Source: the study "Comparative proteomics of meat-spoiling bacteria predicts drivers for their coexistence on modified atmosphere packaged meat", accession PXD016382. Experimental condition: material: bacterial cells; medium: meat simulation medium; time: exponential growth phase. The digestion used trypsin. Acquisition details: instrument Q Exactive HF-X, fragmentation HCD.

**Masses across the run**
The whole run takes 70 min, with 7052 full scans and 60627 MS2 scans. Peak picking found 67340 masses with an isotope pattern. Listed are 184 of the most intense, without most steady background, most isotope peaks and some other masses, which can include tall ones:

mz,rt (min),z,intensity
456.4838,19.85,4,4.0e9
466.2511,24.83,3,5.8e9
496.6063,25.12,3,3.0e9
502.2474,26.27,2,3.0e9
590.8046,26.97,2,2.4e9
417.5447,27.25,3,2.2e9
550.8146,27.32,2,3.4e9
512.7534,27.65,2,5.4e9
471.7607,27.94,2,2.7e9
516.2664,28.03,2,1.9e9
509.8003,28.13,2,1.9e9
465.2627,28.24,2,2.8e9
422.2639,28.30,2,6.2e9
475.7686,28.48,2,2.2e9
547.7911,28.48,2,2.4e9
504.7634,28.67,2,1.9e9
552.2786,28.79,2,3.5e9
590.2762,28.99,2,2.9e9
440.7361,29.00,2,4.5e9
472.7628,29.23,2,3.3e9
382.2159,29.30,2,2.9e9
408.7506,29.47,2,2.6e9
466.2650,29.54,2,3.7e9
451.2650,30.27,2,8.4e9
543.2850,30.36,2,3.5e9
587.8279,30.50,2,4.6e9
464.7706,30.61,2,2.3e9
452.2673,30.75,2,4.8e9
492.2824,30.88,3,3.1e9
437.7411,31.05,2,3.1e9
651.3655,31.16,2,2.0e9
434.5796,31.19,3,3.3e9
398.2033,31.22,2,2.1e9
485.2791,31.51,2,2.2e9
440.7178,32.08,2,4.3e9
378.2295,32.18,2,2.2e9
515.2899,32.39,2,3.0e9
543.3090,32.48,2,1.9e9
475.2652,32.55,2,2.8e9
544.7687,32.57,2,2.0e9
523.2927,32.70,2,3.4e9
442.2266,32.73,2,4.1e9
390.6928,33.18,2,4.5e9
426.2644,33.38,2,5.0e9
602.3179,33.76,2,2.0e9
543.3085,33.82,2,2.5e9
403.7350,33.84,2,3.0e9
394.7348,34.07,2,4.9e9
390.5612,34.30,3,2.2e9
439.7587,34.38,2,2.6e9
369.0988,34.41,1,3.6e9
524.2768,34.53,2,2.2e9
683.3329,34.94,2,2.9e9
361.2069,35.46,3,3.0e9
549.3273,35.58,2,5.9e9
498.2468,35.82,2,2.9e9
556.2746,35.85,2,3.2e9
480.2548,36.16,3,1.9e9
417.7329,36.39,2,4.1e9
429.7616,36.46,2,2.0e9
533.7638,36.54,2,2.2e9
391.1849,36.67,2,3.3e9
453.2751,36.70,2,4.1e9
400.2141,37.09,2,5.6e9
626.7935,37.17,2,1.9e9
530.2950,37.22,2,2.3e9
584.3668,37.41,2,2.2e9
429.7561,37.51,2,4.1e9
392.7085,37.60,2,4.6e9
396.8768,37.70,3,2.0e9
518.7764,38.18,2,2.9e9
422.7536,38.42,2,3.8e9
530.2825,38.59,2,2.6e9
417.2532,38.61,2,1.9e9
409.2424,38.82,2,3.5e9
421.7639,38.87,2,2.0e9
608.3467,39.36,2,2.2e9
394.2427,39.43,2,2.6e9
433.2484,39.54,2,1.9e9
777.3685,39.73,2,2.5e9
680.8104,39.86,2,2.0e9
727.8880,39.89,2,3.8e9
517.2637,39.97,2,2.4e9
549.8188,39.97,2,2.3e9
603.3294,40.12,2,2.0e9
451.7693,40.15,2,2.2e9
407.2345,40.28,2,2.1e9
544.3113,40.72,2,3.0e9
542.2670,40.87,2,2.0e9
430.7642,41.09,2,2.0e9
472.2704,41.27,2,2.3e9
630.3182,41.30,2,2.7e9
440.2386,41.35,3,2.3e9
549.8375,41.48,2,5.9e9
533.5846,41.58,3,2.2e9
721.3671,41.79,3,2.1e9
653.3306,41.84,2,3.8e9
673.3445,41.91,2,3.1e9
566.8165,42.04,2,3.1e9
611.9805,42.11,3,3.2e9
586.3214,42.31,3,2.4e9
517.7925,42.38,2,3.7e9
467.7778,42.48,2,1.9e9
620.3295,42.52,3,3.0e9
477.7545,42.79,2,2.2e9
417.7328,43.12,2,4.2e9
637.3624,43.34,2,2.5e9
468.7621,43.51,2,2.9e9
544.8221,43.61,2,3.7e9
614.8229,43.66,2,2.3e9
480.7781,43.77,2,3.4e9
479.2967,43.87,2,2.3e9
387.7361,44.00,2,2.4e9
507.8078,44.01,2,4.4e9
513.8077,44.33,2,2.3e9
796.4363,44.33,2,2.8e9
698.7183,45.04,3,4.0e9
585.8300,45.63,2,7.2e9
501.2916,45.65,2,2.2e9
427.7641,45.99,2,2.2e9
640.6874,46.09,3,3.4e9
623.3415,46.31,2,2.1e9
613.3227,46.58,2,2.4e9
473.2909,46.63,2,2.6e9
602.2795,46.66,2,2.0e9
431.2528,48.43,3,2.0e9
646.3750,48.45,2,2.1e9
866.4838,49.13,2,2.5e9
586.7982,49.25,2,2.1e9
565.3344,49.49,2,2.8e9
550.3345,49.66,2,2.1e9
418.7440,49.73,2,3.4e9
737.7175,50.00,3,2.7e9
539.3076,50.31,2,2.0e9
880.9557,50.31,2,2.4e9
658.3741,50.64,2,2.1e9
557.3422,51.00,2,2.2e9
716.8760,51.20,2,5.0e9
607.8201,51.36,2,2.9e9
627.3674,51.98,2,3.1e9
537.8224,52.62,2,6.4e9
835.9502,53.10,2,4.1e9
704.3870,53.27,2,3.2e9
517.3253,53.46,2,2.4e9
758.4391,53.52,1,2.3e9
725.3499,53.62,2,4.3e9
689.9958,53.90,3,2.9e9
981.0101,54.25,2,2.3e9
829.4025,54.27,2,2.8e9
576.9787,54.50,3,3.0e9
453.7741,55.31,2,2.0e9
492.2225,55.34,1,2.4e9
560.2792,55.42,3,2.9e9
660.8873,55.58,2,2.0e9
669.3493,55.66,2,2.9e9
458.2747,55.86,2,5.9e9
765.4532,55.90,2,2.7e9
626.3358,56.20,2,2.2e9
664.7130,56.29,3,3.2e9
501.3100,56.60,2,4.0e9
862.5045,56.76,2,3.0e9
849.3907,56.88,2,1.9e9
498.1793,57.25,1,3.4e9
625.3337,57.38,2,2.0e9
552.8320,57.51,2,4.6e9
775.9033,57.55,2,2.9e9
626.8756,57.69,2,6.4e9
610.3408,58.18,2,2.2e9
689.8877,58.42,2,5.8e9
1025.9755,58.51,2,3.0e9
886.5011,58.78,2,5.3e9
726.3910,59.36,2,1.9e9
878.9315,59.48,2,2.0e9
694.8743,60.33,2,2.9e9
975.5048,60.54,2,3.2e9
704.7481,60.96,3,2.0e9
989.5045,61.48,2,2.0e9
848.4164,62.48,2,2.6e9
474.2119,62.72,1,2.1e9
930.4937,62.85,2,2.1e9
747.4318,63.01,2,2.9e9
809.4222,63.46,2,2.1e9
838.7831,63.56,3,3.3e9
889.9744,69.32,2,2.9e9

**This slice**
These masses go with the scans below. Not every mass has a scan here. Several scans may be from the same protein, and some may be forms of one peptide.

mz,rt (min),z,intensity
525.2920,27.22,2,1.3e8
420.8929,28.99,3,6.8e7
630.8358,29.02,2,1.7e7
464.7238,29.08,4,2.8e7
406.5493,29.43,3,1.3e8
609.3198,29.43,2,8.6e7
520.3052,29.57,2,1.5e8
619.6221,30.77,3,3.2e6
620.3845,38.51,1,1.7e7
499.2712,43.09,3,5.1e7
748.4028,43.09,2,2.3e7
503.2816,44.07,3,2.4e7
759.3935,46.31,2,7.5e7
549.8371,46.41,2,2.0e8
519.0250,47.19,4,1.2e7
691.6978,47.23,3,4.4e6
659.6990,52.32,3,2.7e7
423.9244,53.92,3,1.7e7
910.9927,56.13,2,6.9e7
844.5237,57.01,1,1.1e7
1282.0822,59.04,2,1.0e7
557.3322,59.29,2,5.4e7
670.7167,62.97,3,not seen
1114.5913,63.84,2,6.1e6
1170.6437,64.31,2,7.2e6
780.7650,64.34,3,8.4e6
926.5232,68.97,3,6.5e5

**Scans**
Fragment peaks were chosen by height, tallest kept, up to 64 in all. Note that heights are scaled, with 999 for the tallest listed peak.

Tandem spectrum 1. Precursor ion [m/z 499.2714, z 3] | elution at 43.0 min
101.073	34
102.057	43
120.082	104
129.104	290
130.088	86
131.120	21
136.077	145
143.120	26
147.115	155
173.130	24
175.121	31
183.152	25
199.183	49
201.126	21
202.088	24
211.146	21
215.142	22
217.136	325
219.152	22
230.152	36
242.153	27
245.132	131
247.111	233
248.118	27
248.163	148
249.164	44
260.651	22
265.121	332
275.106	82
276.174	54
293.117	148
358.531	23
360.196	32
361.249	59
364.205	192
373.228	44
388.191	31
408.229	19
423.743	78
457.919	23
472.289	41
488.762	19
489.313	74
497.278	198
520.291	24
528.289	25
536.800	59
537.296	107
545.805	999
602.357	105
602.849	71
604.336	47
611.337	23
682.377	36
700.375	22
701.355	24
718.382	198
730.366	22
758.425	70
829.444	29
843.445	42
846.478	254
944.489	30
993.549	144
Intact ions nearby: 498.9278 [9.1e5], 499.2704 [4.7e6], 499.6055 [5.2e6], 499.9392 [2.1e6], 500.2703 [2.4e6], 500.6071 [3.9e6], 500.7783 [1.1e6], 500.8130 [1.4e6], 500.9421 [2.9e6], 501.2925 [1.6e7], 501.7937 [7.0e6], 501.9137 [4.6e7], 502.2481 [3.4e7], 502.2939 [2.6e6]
Assignment: EYLPFKNDQLTK
Match confidence: very strong
From: Adenylosuccinate synthetase (purA, A0AB35FY67)
Assignments: {"y1": 147.12, "y2": 248.16, "y3": 361.25, "y4": 489.31, "y5": 604.34, "y6": 718.38, "y7": 846.48, "y7 2+": 423.74, "y8": 993.55, "y8 2+": 497.28, "y9 2+": 545.81, "y9 3+": 364.21, "b2": 293.12, "y1-H2O": 129.10, "y1-NH3": 130.09, "y2-H2O": 230.15, "y6-H2O": 700.38, "y6-NH3": 701.36, "y7-NH3": 829.44, "y8-NH3 2+": 488.76, "y9-H2O 2+": 536.80, "y9-NH3 2+": 537.30, "b2-H2O": 275.11, "b3-H2O": 388.19, "a1": 102.06, "a2": 265.12, "LP-CO internal": 183.15, "LP internal": 211.15, "LT internal": 215.14, "PF-CO internal": 217.14, "QL internal": 242.15, "PF internal": 245.13, "FK internal": 276.17, "PFK internal": 373.23, "PFKNDQ internal": 730.37, "Imm-Q": 101.07, "Imm-F": 120.08, "Imm-Y": 136.08}

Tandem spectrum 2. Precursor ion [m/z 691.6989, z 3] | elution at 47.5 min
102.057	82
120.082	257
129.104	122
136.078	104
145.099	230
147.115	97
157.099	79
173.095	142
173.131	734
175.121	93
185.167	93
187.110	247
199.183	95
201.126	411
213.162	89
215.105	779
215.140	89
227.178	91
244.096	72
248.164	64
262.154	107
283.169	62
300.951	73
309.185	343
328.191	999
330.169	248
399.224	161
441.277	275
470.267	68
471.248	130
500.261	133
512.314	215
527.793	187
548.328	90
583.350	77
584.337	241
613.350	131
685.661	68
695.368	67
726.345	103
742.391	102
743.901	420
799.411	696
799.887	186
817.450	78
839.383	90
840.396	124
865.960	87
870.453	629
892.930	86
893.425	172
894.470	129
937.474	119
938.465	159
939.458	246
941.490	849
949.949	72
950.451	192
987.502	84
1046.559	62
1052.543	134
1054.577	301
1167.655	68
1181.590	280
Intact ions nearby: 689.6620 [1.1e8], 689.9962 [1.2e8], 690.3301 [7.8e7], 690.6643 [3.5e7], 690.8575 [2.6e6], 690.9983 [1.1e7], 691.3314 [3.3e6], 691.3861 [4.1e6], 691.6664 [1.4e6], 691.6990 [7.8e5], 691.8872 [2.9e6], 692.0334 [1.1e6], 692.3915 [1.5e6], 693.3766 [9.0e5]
Assignment: VGEGPFPTELHDNIAAHIR
Match confidence: strong
From: Adenylosuccinate synthetase (purA, A0AB35FY67)
Assignments: {"y1": 175.12, "y9": 1046.56, "y12 2+": 695.37, "y13 2+": 743.90, "y15 2+": 865.96, "y16 2+": 894.47, "y18 2+": 987.50, "b2": 157.10, "b17 2+": 893.43, "a2": 129.10, "Imm-E": 102.06, "Imm-F": 120.08}

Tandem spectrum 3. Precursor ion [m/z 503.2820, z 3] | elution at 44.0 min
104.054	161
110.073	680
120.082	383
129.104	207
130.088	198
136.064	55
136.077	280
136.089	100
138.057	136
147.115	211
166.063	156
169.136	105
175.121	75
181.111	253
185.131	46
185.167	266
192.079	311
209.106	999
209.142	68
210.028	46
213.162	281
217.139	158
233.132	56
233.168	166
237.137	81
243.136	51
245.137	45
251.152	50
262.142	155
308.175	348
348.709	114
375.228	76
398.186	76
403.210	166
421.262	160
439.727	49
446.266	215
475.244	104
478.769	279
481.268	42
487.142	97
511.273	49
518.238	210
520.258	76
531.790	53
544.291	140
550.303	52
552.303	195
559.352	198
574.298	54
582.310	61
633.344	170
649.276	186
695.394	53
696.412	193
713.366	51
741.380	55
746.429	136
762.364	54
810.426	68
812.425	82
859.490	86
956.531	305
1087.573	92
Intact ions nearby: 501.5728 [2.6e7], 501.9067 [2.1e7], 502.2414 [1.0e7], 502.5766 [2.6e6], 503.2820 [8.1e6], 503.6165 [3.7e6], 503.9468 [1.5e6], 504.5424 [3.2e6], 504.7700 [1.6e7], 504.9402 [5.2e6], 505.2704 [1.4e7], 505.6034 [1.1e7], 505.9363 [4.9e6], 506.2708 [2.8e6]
Assignment: AHVIMPYHIALDK
Match confidence: very strong
From: Adenylosuccinate synthetase (purA, A0AB35FY67)
Assignments: {"y1": 147.12, "y2": 262.14, "y3": 375.23, "y4": 446.27, "y5": 559.35, "y6": 696.41, "y6 2+": 348.71, "y8": 956.53, "y8 2+": 478.77, "y9": 1087.57, "y9 2+": 544.29, "b2": 209.11, "b3": 308.18, "b4": 421.26, "b5": 552.30, "b7": 812.43, "b8 2+": 475.24, "b9 2+": 531.79, "y1-H2O": 129.10, "y1-NH3": 130.09, "a2": 181.11, "IA internal": 185.13, "VI-CO internal": 185.17, "HV-CO internal": 209.14, "VI internal": 213.16, "IM-CO internal": 217.14, "HV internal": 237.14, "IM internal": 245.14, "HI internal": 251.15, "PYH internal": 398.19, "HVIM internal": 481.27, "PYHI internal": 511.27, "PYHIA internal": 582.31, "PYHIAL internal": 695.39, "Imm-M": 104.05, "Imm-H": 110.07, "Imm-Y": 136.08}
Likely also present: IPDHVAIIMDGNGR (3+), giving y1 175.12, y4 403.21, y5 518.24, b6 633.34, y6 649.28, b7 746.43, y7 762.36

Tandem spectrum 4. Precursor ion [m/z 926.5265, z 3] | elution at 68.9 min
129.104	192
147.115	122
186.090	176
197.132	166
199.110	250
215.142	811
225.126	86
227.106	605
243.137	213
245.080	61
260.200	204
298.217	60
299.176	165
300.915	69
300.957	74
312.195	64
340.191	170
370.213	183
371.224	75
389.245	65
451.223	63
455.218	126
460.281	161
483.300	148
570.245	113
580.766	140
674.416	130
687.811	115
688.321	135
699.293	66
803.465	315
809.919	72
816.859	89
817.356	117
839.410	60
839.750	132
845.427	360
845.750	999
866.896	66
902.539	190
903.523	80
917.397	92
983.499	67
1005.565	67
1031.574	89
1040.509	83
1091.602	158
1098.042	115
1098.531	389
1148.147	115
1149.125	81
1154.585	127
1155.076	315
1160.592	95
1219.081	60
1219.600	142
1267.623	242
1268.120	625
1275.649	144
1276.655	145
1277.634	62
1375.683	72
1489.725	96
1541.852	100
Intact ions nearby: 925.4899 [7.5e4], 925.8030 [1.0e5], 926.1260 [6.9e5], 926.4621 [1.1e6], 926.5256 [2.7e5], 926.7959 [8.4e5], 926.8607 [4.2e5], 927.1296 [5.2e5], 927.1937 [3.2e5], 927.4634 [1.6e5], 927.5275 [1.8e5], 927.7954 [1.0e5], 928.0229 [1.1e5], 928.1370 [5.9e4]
Assignment: GQLAILGN[Deamidated]GVVVNPEALLAEIDKVESK
Match confidence: strong
From: Adenylosuccinate synthetase (purA, A0AB35FY67)
Assignments: {"y1": 147.12, "y14": 1541.85, "y19 2+": 1005.57, "y21 2+": 1091.60, "y22 2+": 1148.15, "b2": 186.09, "b3": 299.18, "b4": 370.21, "b5": 483.30, "y1-H2O": 129.10}

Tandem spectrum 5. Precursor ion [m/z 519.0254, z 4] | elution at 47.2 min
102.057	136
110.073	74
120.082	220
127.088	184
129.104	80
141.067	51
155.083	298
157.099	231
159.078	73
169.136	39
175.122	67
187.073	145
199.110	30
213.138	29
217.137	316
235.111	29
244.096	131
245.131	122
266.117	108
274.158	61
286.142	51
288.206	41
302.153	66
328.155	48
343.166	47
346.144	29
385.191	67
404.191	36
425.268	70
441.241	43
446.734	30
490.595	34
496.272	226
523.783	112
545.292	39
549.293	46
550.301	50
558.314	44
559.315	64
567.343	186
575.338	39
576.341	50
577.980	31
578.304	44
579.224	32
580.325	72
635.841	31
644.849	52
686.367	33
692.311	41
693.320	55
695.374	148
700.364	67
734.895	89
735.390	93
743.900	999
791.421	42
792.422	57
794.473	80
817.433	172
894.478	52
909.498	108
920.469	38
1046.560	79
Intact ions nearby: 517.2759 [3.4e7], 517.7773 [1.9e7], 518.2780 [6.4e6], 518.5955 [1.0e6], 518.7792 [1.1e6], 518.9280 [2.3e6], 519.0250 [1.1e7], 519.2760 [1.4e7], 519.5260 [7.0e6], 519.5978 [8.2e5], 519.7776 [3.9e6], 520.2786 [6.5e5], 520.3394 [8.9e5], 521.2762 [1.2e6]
Same neutral mass as scan 2, in a different charge state and at about the same time. The peaks in common include that scan's b2, y1, y9, y12 2+, y13 2+ and y16 2+.
Assignment: VGEGPFPTELHDNIAAHIR
Match confidence: very strong
From: Adenylosuccinate synthetase (purA, A0AB35FY67)
Assignments: {"y1": 175.12, "y2": 288.21, "y3": 425.27, "y3 2+": 213.14, "y5": 567.34, "y7": 794.47, "y8": 909.50, "y9": 1046.56, "y9 2+": 523.78, "y10 2+": 580.33, "y11 2+": 644.85, "y12 2+": 695.37, "y13 2+": 743.90, "y13 3+": 496.27, "y14 2+": 817.43, "y14 3+": 545.29, "y16 2+": 894.48, "b2": 157.10, "b3": 286.14, "b4": 343.17, "y11-H2O 2+": 635.84, "y12-H2O 2+": 686.37, "y13-H2O 2+": 734.90, "y13-NH3 2+": 735.39, "a2": 129.10, "GP-CO internal": 127.09, "GP internal": 155.08, "GE-CO internal": 159.08, "GE internal": 187.07, "PT internal": 199.11, "PF-CO internal": 217.14, "GEG internal": 244.10, "PF internal": 245.13, "GPF internal": 302.15, "PTE internal": 328.16, "PTEL internal": 441.24, "PTELH internal": 578.30, "Imm-E": 102.06, "Imm-H": 110.07, "Imm-F": 120.08}
Likely also present: HYYDLAEIAETTK (3+), giving y5 549.29, b4 579.22, b5 692.31, y7 791.42

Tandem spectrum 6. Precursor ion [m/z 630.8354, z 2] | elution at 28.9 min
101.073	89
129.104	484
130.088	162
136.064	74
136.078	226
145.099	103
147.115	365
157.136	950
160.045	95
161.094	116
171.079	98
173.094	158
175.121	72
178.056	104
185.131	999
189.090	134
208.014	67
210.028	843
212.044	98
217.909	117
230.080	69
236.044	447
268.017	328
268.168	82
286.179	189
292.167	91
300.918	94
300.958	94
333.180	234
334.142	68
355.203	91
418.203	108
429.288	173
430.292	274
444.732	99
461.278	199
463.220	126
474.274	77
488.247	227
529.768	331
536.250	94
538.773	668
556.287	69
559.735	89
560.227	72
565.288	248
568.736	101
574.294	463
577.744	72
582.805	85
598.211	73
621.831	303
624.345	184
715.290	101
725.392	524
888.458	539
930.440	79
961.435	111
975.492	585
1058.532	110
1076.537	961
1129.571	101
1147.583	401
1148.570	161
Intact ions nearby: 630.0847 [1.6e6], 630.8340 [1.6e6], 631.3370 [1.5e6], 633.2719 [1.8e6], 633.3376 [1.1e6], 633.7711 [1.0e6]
Assignment: IATSYTYKGEK
Match confidence: very strong
From: Adenylosuccinate synthetase (purA, A0AB35FY67)
Assignments: {"y1": 147.12, "y3": 333.18, "y4": 461.28, "y5": 624.35, "y6": 725.39, "y7": 888.46, "y7 2+": 444.73, "y8": 975.49, "y8 2+": 488.25, "y9": 1076.54, "y9 2+": 538.77, "y10": 1147.58, "y10 2+": 574.29, "b2": 185.13, "b3": 286.18, "y1-H2O": 129.10, "y1-NH3": 130.09, "y9-H2O": 1058.53, "y9-H2O 2+": 529.77, "y10-H2O": 1129.57, "y10-H2O 2+": 565.29, "b3-H2O": 268.17, "b4-H2O": 355.20, "a2": 157.14, "prec-H2O 2+": 621.83, "AT-CO internal": 145.10, "TS-CO internal": 161.09, "TS-H2O internal": 171.08, "AT internal": 173.09, "TS internal": 189.09, "YK internal": 292.17, "YTYK internal": 556.29, "Imm-Y": 136.08}

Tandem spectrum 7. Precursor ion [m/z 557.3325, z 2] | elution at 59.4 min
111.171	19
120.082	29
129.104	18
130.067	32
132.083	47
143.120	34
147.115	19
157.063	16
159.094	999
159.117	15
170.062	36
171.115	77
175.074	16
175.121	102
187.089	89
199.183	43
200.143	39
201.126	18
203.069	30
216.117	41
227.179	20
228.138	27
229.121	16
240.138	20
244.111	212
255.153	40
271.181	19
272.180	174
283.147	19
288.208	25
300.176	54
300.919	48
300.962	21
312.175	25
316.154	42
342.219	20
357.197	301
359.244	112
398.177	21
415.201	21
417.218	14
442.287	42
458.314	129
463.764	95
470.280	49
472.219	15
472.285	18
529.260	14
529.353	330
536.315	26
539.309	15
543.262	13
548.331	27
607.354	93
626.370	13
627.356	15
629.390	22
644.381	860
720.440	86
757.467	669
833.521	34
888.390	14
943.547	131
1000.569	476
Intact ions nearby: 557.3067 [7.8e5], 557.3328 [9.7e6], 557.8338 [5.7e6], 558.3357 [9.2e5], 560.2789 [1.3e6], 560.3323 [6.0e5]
Assignment: IGWLDAVALR
Match confidence: very strong
From: Adenylosuccinate synthetase (purA, A0AB35FY67)
Assignments: {"y1": 175.12, "y2": 288.21, "y3": 359.24, "y4": 458.31, "y5": 529.35, "y6": 644.38, "y7": 757.47, "y8": 943.55, "y9": 1000.57, "b2": 171.12, "b3": 357.20, "b4": 470.28, "y2-NH3": 271.18, "y3-NH3": 342.22, "y6-H2O": 626.37, "y6-NH3": 627.36, "y8-NH3 2+": 463.76, "a2": 143.12, "a4": 442.29, "prec-H2O 2+": 548.33, "LD-CO internal": 201.13, "GW-CO internal": 216.12, "LD internal": 229.12, "GW internal": 244.11, "WL-CO internal": 272.18, "WL internal": 300.18, "WLD internal": 415.20, "Imm-W": 159.09}

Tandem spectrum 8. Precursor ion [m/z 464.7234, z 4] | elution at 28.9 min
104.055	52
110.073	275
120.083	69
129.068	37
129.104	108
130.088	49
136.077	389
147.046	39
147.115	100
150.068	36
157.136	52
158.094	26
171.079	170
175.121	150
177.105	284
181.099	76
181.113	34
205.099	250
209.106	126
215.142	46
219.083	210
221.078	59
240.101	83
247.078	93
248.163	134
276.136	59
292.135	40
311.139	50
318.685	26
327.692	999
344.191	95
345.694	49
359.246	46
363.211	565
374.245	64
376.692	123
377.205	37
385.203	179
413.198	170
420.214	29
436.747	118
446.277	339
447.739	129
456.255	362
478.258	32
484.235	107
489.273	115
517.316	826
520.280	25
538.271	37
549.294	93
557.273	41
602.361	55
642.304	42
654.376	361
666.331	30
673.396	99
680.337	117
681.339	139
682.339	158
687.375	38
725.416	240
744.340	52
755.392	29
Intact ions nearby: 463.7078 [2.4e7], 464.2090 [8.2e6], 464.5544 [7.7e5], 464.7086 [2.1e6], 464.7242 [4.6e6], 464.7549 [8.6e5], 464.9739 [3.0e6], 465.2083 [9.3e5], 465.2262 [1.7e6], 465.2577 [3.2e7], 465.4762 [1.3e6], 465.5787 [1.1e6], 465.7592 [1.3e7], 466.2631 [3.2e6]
Assignment: YQGGNNAGHTIWHGDTK
Match confidence: strong
From: Adenylosuccinate synthetase (purA, A0AB35FY67)
Assignments: {"y1": 147.12, "y2": 248.16, "y4": 420.21, "y5": 557.27, "y13 3+": 484.24, "b2": 292.14, "y1-H2O": 129.10, "y1-NH3": 130.09, "Imm-H": 110.07, "Imm-Y": 136.08}
Likely also present: GFAHASALR (2+), giving y1 175.12, b2 205.10, b3 276.14, y3 359.25, b4 413.20, y4 446.28, y5 517.32, b7 642.30, y6 654.38, y7 725.42, b8 755.39

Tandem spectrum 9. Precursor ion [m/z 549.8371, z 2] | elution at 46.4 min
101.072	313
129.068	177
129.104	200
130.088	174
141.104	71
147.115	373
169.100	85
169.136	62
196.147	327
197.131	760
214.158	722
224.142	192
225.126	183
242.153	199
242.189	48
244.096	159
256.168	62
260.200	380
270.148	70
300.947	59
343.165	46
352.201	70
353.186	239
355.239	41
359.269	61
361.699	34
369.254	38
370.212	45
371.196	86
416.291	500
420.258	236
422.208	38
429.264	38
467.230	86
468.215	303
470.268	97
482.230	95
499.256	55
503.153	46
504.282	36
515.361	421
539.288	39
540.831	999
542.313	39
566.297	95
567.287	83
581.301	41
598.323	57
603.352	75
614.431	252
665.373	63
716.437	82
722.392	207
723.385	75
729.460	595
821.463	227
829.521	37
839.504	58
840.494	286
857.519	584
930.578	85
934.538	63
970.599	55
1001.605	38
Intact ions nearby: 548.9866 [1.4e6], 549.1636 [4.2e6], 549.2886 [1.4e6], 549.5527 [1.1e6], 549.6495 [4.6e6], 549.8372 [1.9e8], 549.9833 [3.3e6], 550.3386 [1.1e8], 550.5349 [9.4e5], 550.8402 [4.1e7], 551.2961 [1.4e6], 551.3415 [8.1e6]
Assignment: QIQDVVGVIK
Match confidence: very strong
From: Adenylosuccinate synthetase (purA, A0AB35FY67)
Assignments: {"y1": 147.12, "y2": 260.20, "y3": 359.27, "y4": 416.29, "y5": 515.36, "y6": 614.43, "y7": 729.46, "y8": 857.52, "y8 2+": 429.26, "y9": 970.60, "b2": 242.15, "b3": 370.21, "y1-H2O": 129.10, "y1-NH3": 130.09, "y2-H2O": 242.19, "y8-H2O": 839.50, "y8-NH3": 840.49, "y8-H2O 2+": 420.26, "b2-H2O": 224.14, "b2-NH3": 225.13, "b3-H2O": 352.20, "b3-NH3": 353.19, "b4-H2O": 467.23, "b4-NH3": 468.22, "b5-H2O": 566.30, "b5-NH3": 567.29, "b6-H2O": 665.37, "b7-H2O": 722.39, "b8-H2O": 821.46, "b9-H2O": 934.54, "a1": 101.07, "a2": 214.16, "prec-H2O 2+": 540.83, "QD internal": 244.10, "VVG internal": 256.17, "QDV internal": 343.17, "VVGV internal": 355.24, "VGVI internal": 369.25, "DVVG internal": 371.20}

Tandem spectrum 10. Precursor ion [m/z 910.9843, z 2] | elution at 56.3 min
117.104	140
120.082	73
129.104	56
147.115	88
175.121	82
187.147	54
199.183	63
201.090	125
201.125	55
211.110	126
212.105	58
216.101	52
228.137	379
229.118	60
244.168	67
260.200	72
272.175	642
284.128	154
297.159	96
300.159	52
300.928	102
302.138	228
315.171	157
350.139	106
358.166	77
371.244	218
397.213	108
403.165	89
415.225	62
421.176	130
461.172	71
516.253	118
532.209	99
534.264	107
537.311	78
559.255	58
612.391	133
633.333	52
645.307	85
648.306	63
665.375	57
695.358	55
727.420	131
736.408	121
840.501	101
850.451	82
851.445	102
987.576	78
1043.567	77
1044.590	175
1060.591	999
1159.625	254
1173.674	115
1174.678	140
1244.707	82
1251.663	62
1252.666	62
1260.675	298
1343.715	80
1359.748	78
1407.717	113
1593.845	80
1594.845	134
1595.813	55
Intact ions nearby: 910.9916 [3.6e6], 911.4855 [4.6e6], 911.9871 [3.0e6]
Assignment: VQSFDALPINAQNYLK
Match confidence: strong
From: Adenylosuccinate synthetase (purA, A0AB35FY67)
Assignments: {"y1": 147.12, "y2": 260.20, "y4": 537.31, "y5": 665.38, "y6": 736.41, "y7": 850.45, "y9": 1060.59, "y10": 1173.67, "y11": 1244.71, "y12": 1359.75, "y14": 1593.85, "b2": 228.14, "b3": 315.17, "b6": 648.31, "y1-H2O": 129.10, "y9-NH3": 1043.57, "b2-NH3": 211.11, "b3-H2O": 297.16, "b5-H2O": 559.26, "DAL internal": 300.16, "SFD internal": 350.14, "DALP internal": 397.21, "SFDA internal": 421.18, "Imm-F": 120.08, "y10 13C": 1174.68, "y14 13C": 1594.85}

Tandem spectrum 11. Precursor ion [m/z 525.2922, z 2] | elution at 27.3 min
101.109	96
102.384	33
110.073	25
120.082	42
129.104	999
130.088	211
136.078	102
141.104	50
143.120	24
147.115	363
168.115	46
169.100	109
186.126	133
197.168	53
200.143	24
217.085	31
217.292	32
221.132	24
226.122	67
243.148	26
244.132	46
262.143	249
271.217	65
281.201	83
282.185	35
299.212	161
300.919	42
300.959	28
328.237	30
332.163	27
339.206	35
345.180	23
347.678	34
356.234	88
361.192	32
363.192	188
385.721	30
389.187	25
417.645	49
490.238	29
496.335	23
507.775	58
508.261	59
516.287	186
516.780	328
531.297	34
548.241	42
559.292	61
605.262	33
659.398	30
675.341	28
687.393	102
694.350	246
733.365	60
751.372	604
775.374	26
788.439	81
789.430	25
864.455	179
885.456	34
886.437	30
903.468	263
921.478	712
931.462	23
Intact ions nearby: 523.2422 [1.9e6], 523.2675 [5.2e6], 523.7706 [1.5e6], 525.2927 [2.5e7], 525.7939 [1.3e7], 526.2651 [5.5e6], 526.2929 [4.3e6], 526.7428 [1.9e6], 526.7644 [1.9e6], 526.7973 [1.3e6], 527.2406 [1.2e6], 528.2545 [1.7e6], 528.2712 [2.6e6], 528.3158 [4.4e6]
Assignment: KGIGPAYTDK
Match confidence: very strong
From: Adenylosuccinate synthetase (purA, A0AB35FY67)
Assignments: {"y1": 147.12, "y2": 262.14, "y3": 363.19, "y6": 694.35, "y6 2+": 347.68, "y7": 751.37, "y8": 864.46, "y9": 921.48, "b2": 186.13, "b3": 299.21, "b4": 356.23, "b7": 687.39, "b8": 788.44, "b9": 903.47, "y1-H2O": 129.10, "y1-NH3": 130.09, "y2-H2O": 244.13, "y3-H2O": 345.18, "y7-H2O": 733.37, "b2-H2O": 168.12, "b2-NH3": 169.10, "b3-H2O": 281.20, "b3-NH3": 282.19, "b4-NH3": 339.21, "b8-H2O 2+": 385.72, "b9-H2O": 885.46, "b9-NH3": 886.44, "a1": 101.11, "a3": 271.22, "a4": 328.24, "a7": 659.40, "prec-H2O 2+": 516.29, "prec-NH3 2+": 516.78, "TD internal": 217.09, "GPA internal": 226.12, "PAY internal": 332.16, "GPAY internal": 389.19, "PAYTD internal": 548.24, "Imm-Y": 136.08}

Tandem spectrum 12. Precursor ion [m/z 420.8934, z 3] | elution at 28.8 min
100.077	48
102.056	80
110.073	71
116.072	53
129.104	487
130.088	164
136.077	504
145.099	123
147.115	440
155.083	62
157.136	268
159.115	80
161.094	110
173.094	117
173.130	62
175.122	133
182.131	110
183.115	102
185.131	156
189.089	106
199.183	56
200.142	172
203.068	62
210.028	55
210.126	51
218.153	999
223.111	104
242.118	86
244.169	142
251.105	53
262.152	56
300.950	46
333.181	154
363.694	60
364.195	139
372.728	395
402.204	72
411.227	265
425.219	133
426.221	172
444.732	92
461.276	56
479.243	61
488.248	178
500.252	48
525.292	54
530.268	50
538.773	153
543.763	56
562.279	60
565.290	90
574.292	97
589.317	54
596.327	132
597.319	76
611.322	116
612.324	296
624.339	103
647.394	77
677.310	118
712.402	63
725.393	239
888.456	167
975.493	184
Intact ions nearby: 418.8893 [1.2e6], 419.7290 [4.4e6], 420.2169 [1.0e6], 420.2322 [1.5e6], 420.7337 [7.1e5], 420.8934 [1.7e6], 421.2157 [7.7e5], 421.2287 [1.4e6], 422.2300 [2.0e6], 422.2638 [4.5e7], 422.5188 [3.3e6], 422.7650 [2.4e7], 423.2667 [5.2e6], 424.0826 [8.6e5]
Same neutral mass as scan 6, at another charge and at about the same time. Recurring here: scan 6's y5, y6, y7, y7 2+, y8, y8 2+, y9 2+ and y10 2+.
Assignment: IATSYTYKGEK
Match confidence: very strong
From: Adenylosuccinate synthetase (purA, A0AB35FY67)
Assignments: {"y1": 147.12, "y3": 333.18, "y4": 461.28, "y5": 624.34, "y6": 725.39, "y7": 888.46, "y7 2+": 444.73, "y8": 975.49, "y8 2+": 488.25, "y9 2+": 538.77, "y10 2+": 574.29, "b2": 185.13, "y1-H2O": 129.10, "y1-NH3": 130.09, "y8-H2O 2+": 479.24, "y10-H2O 2+": 565.29, "a2": 157.14, "Imm-E": 102.06, "Imm-Y": 136.08}

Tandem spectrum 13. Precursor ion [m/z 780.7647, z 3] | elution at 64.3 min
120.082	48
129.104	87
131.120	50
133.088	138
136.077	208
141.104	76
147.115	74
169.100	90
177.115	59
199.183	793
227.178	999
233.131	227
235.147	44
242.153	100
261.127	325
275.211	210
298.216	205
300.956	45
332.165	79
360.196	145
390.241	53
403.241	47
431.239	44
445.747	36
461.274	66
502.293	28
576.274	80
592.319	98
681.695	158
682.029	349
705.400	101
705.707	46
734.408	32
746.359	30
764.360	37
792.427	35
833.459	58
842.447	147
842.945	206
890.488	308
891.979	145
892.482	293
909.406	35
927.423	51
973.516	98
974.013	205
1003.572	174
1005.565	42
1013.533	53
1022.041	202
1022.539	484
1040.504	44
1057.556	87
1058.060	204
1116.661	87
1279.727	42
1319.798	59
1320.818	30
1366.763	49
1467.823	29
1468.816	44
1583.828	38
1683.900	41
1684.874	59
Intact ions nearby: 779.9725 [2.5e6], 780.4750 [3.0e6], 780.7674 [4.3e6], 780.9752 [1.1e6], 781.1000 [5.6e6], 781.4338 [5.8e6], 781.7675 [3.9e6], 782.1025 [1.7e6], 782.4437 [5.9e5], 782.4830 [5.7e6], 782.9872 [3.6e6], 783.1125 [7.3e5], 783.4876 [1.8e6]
Assignment: LLAPYVTDTSYLLGQLMADKK
Match confidence: very strong
From: Adenylosuccinate synthetase (purA, A0AB35FY67)
Assignments: {"y1": 147.12, "y2": 275.21, "y3": 390.24, "y4": 461.27, "y5": 592.32, "y6": 705.40, "y7": 833.46, "y8": 890.49, "y8 2+": 445.75, "y9": 1003.57, "y9 2+": 502.29, "y10": 1116.66, "y11": 1279.73, "y12": 1366.76, "y13": 1467.82, "y13 2+": 734.41, "y15": 1683.90, "y15 2+": 842.45, "y16 2+": 891.98, "y17 2+": 973.52, "y18 2+": 1022.04, "y18 3+": 681.70, "y19 2+": 1057.56, "b2": 227.18, "b3": 298.22, "y1-H2O": 129.10, "y18-NH3 2+": 1013.53, "a2": 199.18, "AP-CO internal": 141.10, "AP internal": 169.10, "PY-CO internal": 233.13, "QL internal": 242.15, "PY internal": 261.13, "APY internal": 332.17, "PYV internal": 360.20, "PYVTD internal": 576.27, "Imm-Y": 136.08, "y18 3+ 13C": 682.03, "y15 2+ 13C": 842.95, "y16 2+ 13C": 892.48, "y17 2+ 13C": 974.01, "y18 2+ 13C": 1022.54, "y19 2+ 13C": 1058.06, "y13 13C": 1468.82}

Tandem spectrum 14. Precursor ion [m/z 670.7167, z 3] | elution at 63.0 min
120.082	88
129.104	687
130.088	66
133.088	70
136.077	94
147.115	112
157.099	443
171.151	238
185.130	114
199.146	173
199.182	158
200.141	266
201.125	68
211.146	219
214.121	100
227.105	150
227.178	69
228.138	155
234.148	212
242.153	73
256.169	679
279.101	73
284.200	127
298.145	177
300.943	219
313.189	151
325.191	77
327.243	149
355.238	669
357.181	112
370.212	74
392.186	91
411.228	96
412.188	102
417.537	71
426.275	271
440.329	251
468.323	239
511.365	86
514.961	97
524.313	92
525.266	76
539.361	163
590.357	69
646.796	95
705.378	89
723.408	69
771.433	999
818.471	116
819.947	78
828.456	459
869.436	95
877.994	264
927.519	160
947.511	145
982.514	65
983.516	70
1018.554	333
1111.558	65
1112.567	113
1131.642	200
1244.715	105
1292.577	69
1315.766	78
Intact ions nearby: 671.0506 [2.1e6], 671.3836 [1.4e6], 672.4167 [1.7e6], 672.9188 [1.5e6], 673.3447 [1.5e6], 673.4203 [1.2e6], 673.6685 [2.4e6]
Assignment: GVVVNPEALLAEIDKVESK
Match confidence: very strong
From: Adenylosuccinate synthetase (purA, A0AB35FY67)
Assignments: {"y1": 147.12, "y2": 234.15, "y5": 590.36, "y6": 705.38, "y7": 818.47, "y8": 947.51, "y9": 1018.55, "y10": 1131.64, "y11": 1244.72, "y12": 1315.77, "y14 2+": 771.43, "y15 2+": 828.46, "y16 2+": 877.99, "y17 2+": 927.52, "b2": 157.10, "b3": 256.17, "b4": 355.24, "y1-NH3": 130.09, "y15-NH3 2+": 819.95, "a2": 129.10, "a4": 327.24, "VV-CO internal": 171.15, "AL internal": 185.13, "VV internal": 199.15, "LL-CO internal": 199.18, "VN internal": 214.12, "PE internal": 227.11, "LL internal": 227.18, "PEA internal": 298.15, "VVN internal": 313.19, "PEAL internal": 411.23, "NPEA internal": 412.19, "PEALL internal": 524.31}

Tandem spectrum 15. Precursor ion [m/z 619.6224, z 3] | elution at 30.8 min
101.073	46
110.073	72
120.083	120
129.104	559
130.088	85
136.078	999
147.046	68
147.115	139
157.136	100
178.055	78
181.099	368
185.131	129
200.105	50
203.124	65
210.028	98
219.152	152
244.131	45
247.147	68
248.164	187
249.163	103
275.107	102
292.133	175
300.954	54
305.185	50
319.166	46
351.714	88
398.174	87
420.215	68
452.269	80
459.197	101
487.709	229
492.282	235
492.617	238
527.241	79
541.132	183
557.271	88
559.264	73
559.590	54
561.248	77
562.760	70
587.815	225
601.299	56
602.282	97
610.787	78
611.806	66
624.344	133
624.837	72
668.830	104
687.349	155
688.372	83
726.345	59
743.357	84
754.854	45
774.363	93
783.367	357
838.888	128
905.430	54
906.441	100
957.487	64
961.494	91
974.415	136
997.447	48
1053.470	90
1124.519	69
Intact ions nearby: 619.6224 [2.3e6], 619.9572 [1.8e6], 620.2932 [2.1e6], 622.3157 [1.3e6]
Relative to scan 8, this peptide measures about 0.98 Da heavier. The peaks in common include scan 8's b2, y1, y2, y4 and y5.
Assignment: YQGGN[Deamidated]NAGHTIWHGDTK
Match confidence: strong
Alternatives: YQGGNN[Deamidated]AGHTIWHGDTK [very weak]
Same sequence; the site is what is uncertain.
From: Adenylosuccinate synthetase (purA, A0AB35FY67)
Assignments for the first candidate: {"y1": 147.12, "y2": 248.16, "y4": 420.22, "y5": 557.27, "y6": 743.36, "y8": 957.49, "y11 2+": 611.81, "y12 2+": 668.83, "y13 2+": 726.35, "y14 2+": 754.85, "y15 2+": 783.37, "b2": 292.13, "y1-H2O": 129.10, "y1-NH3": 130.09, "y15-H2O 2+": 774.36, "y16-NH3 2+": 838.89, "b2-NH3": 275.11, "Imm-Q": 101.07, "Imm-H": 110.07, "Imm-Y": 136.08}

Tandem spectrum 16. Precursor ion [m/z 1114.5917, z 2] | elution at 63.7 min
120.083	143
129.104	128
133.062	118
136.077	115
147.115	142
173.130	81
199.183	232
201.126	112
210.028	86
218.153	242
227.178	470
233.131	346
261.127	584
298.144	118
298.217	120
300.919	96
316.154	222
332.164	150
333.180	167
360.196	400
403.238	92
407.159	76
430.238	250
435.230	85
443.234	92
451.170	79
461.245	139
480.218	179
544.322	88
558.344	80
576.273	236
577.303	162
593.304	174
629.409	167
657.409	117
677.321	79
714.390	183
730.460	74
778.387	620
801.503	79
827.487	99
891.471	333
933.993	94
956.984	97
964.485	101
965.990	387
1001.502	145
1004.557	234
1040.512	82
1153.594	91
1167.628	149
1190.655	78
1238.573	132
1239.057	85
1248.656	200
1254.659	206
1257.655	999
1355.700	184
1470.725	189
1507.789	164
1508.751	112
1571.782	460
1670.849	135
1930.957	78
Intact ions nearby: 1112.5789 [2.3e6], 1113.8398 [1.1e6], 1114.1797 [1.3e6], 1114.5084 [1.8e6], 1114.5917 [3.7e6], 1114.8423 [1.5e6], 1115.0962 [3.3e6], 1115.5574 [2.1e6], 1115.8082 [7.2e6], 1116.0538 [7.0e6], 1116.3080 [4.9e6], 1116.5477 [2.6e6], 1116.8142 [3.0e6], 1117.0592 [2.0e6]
Against scan 13, the neutral mass is about 112.10 Da lighter. Recurring here: that scan's b2, b3 and y1. Shifted by that mass: that scan's y5 to 480.22 (y4 here), y6 to 593.30 (y5 here), y8 to 778.39 (y7 here), y9 to 891.47 (y8 here), y10 to 1004.56 (y9 here).
Assignment: LLAPYVTDTSYLLGQLM[Oxidation]ADK
Match confidence: very strong
From: Adenylosuccinate synthetase (purA, A0AB35FY67)
Assignments: {"y1": 147.12, "y3": 333.18, "y4": 480.22, "y5": 593.30, "y7": 778.39, "y8": 891.47, "y9": 1004.56, "y10": 1167.63, "y11": 1254.66, "y12": 1355.70, "y13": 1470.73, "y14": 1571.78, "y15": 1670.85, "y17": 1930.96, "y17 2+": 965.99, "y18 2+": 1001.50, "b2": 227.18, "b3": 298.22, "b6": 657.41, "y1-H2O": 129.10, "y3-NH3": 316.15, "y5-NH3": 576.27, "y7-CH4SO": 714.39, "y11-CH4SO": 1190.66, "y14-CH4SO": 1507.79, "y17-CH4SO 2+": 933.99, "y17-H2O 2+": 956.98, "a2": 199.18, "a6": 629.41, "VT-CO internal": 173.13, "VT internal": 201.13, "PY-CO internal": 233.13, "PY internal": 261.13, "APY internal": 332.16, "PYV internal": 360.20, "PYVT internal": 461.25, "PYVTDT internal": 677.32, "Imm-Y": 136.08}

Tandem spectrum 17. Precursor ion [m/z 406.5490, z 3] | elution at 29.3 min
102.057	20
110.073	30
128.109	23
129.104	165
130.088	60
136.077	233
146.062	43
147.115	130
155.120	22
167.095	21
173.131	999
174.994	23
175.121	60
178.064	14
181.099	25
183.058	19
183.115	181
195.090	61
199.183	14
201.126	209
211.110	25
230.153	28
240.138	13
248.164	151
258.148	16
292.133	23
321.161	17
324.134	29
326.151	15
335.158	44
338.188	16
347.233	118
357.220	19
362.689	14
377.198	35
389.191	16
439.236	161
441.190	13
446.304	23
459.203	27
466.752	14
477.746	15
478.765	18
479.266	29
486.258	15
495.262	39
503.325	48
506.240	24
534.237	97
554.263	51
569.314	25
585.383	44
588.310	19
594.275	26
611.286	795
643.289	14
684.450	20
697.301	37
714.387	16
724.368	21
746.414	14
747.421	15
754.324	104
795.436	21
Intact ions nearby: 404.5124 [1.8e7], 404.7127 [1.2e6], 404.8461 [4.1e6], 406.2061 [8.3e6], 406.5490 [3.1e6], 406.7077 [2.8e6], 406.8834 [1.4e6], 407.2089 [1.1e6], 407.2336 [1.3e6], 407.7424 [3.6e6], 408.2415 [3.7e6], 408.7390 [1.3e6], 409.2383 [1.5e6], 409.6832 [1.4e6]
Assignment: EVGHEYGVVTK
Match confidence: very strong
From: Adenylosuccinate synthetase (purA, A0AB35FY67)
Assignments: {"y1": 147.12, "y2": 248.16, "y3": 347.23, "y4": 446.30, "y5": 503.33, "y7": 795.44, "y8 2+": 466.75, "y9 2+": 495.26, "y1-H2O": 129.10, "y1-NH3": 130.09, "y2-H2O": 230.15, "y9-H2O 2+": 486.26, "b2-H2O": 211.11, "b5-H2O": 534.24, "b6-H2O": 697.30, "b7-H2O": 754.32, "a1": 102.06, "a2": 201.13, "a3": 258.15, "GHE internal": 324.13, "GVVT internal": 357.22, "Imm-H": 110.07, "Imm-Y": 136.08}

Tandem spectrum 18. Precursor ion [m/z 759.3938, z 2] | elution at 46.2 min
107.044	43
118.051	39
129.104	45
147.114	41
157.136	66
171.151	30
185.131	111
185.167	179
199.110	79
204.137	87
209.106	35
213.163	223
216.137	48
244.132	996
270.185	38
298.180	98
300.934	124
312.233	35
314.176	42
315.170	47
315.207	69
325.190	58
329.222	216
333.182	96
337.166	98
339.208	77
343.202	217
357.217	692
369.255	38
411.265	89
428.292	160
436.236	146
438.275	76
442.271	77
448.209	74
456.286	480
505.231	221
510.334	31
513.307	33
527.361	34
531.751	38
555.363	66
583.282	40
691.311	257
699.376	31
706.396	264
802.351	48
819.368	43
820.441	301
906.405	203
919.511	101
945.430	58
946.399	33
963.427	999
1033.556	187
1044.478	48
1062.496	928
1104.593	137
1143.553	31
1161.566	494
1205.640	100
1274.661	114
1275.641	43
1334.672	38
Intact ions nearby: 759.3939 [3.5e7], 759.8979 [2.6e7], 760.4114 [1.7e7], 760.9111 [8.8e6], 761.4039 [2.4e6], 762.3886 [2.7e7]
Assignment: SGVIVVGSQWGDEGK
Match confidence: very strong
From: Adenylosuccinate synthetase (purA, A0AB35FY67)
Assignments: {"y1": 147.11, "y2": 204.14, "y3": 333.18, "y4": 448.21, "y5": 505.23, "y6": 691.31, "y7": 819.37, "y8": 906.41, "y9": 963.43, "y10": 1062.50, "y10 2+": 531.75, "y11": 1161.57, "y12": 1274.66, "b3": 244.13, "b4": 357.22, "b5": 456.29, "y1-H2O": 129.10, "y3-H2O": 315.17, "y7-NH3": 802.35, "y9-NH3": 946.40, "y10-H2O": 1044.48, "y11-H2O": 1143.55, "b4-H2O": 339.21, "b5-H2O": 438.28, "a3": 216.14, "a4": 329.22, "a5": 428.29, "VI-CO internal": 185.17, "VI internal": 213.16, "GVI internal": 270.19, "VIV internal": 312.23, "VVGS internal": 343.20, "GVIV internal": 369.26}
Likely also present: IAETANVNPSTVFR (2+), giving b2 185.13, b3 314.18, b7 699.38, y6 706.40, y7 820.44, y8 919.51, y9 1033.56, y10 1104.59, y11 1205.64

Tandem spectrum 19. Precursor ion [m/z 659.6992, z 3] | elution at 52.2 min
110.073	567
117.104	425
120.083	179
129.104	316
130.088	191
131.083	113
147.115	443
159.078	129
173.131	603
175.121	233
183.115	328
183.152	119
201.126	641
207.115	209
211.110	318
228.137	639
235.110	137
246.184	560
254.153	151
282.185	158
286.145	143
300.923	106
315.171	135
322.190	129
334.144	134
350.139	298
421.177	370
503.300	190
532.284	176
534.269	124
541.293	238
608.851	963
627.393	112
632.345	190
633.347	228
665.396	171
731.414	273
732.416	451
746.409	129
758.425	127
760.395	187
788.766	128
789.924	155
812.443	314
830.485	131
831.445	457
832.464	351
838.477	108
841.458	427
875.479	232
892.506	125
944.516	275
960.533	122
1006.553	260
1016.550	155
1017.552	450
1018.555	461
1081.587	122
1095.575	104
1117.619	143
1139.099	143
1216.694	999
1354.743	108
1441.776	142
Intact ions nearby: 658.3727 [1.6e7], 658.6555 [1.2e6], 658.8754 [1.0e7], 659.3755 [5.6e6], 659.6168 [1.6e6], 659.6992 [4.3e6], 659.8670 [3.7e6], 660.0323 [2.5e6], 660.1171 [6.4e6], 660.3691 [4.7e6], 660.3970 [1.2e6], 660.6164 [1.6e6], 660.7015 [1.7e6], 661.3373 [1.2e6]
Against scan 10, this peptide measures about 156.12 Da heavier. Shared peaks include that scan's b2 and b3. Shifted by that mass: that scan's y7 to 1006.55 (y8 here), y9 to 1216.69 (y10 here).
Assignment: VQSFDALPINAQNYLKR
Match confidence: very strong
From: Adenylosuccinate synthetase (purA, A0AB35FY67)
Assignments: {"y1": 175.12, "y7": 892.51, "y8": 1006.55, "y10": 1216.69, "y10 2+": 608.85, "y11 2+": 665.40, "y13 2+": 758.43, "y15 2+": 875.48, "b2": 228.14, "b3": 315.17, "b2-NH3": 211.11, "ALP internal": 282.19, "FDA internal": 334.14, "SFD internal": 350.14, "SFDA internal": 421.18, "Imm-F": 120.08}
Likely also present: LSVGEVVEGTVAR (2+), giving b2 201.13, y5 503.30, y6 632.35, y7 731.41, y8 830.49, y10 1016.55

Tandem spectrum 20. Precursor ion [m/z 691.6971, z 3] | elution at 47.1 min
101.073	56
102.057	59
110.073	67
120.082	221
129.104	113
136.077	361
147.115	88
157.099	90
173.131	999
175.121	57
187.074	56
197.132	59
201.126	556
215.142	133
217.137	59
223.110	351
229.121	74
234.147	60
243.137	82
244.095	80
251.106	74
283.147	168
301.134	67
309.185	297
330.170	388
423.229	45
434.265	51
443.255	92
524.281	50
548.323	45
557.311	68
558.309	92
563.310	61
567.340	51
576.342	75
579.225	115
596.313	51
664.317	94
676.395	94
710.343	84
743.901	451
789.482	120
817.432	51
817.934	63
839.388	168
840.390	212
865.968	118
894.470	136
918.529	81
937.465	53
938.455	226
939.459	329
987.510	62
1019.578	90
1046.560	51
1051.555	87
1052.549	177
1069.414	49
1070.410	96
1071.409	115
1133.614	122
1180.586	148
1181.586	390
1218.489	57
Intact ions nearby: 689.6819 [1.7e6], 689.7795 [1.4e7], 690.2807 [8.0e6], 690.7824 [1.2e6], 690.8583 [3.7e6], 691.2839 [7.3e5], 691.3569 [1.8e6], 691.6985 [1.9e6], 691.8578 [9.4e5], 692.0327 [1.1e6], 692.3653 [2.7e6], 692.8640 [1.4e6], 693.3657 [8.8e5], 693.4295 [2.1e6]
Same neutral mass as scan 5, at another charge and at about the same time. Recurring here: that scan's b2, y1, y5, y9, y13 2+, y14 2+ and y16 2+.
Assignment: VGEGPFPTELHDNIAAHIR
Match confidence: very strong
From: Adenylosuccinate synthetase (purA, A0AB35FY67)
Assignments: {"y1": 175.12, "y5": 567.34, "y9": 1046.56, "y13 2+": 743.90, "y14 2+": 817.43, "y15 2+": 865.97, "y16 2+": 894.47, "y18 2+": 987.51, "b2": 157.10, "a2": 129.10, "Imm-E": 102.06, "Imm-H": 110.07, "Imm-F": 120.08, "y14 2+ 13C": 817.93}
Likely also present: TVEIVEDATFEK (2+), giving y1 147.12, b2 201.13, b3 330.17, y3 423.23, b4 443.26, y4 524.28, y6 710.34, y7 839.39, y8 938.46, y10 1180.59

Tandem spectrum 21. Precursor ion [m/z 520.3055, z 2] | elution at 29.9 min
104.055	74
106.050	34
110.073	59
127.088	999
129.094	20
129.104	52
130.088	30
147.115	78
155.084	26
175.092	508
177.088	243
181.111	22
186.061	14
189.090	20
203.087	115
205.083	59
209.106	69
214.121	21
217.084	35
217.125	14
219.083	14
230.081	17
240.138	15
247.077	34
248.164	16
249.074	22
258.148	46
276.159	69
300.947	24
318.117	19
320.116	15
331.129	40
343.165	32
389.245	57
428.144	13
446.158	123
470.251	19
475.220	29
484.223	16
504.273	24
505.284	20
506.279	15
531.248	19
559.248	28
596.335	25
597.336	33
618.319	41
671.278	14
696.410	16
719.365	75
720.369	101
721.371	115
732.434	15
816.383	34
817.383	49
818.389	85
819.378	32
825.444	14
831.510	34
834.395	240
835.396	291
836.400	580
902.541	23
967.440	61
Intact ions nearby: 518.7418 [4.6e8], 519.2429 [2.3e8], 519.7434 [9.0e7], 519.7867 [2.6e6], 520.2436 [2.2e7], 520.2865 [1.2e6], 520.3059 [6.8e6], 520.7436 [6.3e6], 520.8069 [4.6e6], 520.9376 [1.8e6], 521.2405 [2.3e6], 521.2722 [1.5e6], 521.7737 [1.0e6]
Assignment: HAVQVSGLTK
Match confidence: strong
From: Adenylosuccinate synthetase (purA, A0AB35FY67)
Assignments: {"y1": 147.12, "y2": 248.16, "y7": 732.43, "y8": 831.51, "y9": 902.54, "b2": 209.11, "y1-H2O": 129.10, "y1-NH3": 130.09, "a2": 181.11, "Imm-H": 110.07}

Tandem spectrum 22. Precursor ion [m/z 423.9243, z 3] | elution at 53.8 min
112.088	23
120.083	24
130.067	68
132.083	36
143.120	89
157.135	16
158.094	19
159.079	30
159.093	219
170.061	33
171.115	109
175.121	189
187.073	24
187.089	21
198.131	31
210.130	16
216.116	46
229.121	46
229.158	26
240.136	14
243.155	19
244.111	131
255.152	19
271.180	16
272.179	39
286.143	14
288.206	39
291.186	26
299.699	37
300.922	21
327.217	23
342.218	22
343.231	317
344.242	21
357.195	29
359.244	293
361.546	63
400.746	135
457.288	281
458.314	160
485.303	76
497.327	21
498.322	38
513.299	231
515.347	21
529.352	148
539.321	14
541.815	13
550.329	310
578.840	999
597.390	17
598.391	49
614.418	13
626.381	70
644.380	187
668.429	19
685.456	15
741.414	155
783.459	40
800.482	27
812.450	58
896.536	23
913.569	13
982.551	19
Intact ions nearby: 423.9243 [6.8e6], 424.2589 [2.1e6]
Assignment: not identified

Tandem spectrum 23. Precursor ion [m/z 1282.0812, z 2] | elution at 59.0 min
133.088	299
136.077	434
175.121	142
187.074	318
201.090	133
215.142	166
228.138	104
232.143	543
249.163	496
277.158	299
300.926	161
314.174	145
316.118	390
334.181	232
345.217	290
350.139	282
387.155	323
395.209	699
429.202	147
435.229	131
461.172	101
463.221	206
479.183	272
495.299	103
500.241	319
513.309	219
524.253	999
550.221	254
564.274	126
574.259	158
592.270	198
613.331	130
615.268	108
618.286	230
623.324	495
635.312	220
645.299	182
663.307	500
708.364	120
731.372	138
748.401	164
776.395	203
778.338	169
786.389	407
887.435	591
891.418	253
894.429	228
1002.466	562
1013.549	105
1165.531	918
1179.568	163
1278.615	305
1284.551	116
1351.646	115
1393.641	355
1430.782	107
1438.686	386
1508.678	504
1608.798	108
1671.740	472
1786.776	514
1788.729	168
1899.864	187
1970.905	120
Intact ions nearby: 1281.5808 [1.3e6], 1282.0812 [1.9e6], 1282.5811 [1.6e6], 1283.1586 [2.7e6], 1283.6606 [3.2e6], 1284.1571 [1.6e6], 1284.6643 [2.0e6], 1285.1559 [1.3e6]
Assignment: LYGEEALDYDDIYDTYVEYGR picked at isotope +1
Match confidence: very strong
From: Adenylosuccinate synthetase (purA, A0AB35FY67)
Assignments: {"y1": 175.12, "y2": 232.14, "y3": 395.21, "y4": 524.25, "y5": 623.32, "y6": 786.39, "y7": 887.44, "y8": 1002.47, "y9": 1165.53, "y10": 1278.62, "y11": 1393.64, "y12": 1508.68, "y13": 1671.74, "y14": 1786.78, "y15": 1899.86, "y16": 1970.91, "b2": 277.16, "b3": 334.18, "b4": 463.22, "b5": 592.27, "b6": 663.31, "b7": 776.40, "b8": 891.42, "b11": 1284.55, "b5-H2O": 574.26, "b6-H2O": 645.30, "a2": 249.16, "a4": 435.23, "a5": 564.27, "a6": 635.31, "a7": 748.40, "GE internal": 187.07, "EA internal": 201.09, "EAL internal": 314.17, "GEE internal": 316.12, "YGE internal": 350.14, "GEEA internal": 387.16, "EALD internal": 429.20, "YGEE internal": 479.18, "Imm-Y": 136.08}

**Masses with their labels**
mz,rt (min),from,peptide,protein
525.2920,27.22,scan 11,KGIGPAYTDK,purA
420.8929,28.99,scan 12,IATSYTYKGEK,purA
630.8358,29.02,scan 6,IATSYTYKGEK,purA
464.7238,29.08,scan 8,YQGGNNAGHTIWHGDTK,purA
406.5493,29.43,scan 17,EVGHEYGVVTK,purA
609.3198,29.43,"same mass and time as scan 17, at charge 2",EVGHEYGVVTK,purA
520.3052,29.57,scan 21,HAVQVSGLTK,purA
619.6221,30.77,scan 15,YQGGN[Deamidated]NAGHTIWHGDTK (site uncertain),purA
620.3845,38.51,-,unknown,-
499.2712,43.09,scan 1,EYLPFKNDQLTK,purA
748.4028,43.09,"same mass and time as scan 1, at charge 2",EYLPFKNDQLTK,purA
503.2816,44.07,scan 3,AHVIMPYHIALDK,purA
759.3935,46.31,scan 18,SGVIVVGSQWGDEGK,purA
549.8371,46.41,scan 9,QIQDVVGVIK,purA
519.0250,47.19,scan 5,VGEGPFPTELHDNIAAHIR,purA
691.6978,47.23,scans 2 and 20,VGEGPFPTELHDNIAAHIR,purA
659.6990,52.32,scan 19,VQSFDALPINAQNYLKR,purA
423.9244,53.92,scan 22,unknown,-
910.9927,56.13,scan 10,VQSFDALPINAQNYLK,purA
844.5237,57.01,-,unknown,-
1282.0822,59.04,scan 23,LYGEEALDYDDIYDTYVEYGR picked at isotope +1,purA
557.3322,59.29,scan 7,IGWLDAVALR,purA
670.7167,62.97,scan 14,GVVVNPEALLAEIDKVESK,purA
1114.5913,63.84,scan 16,LLAPYVTDTSYLLGQLM[Oxidation]ADK,purA
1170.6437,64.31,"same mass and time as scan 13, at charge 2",LLAPYVTDTSYLLGQLMADKK,purA
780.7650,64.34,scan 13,LLAPYVTDTSYLLGQLMADKK,purA
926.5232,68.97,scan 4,GQLAILGN[Deamidated]GVVVNPEALLAEIDKVESK,purA

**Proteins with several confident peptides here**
- Scans 1, 2, 3, 4, 5, 6, 7, 8, 9, 10, 11, 12, 13, 14, 15, 16, 17, 18, 19, 20, 21 and 23: 18 peptides of Adenylosuccinate synthetase (purA, A0AB35FY67). These scans cover residues 2-16, 33-49, 63-89, 102-114, 129-138, 161-214, 256-265, 271-300, 305-324, 341-351 and 382-398 of its 427 residues.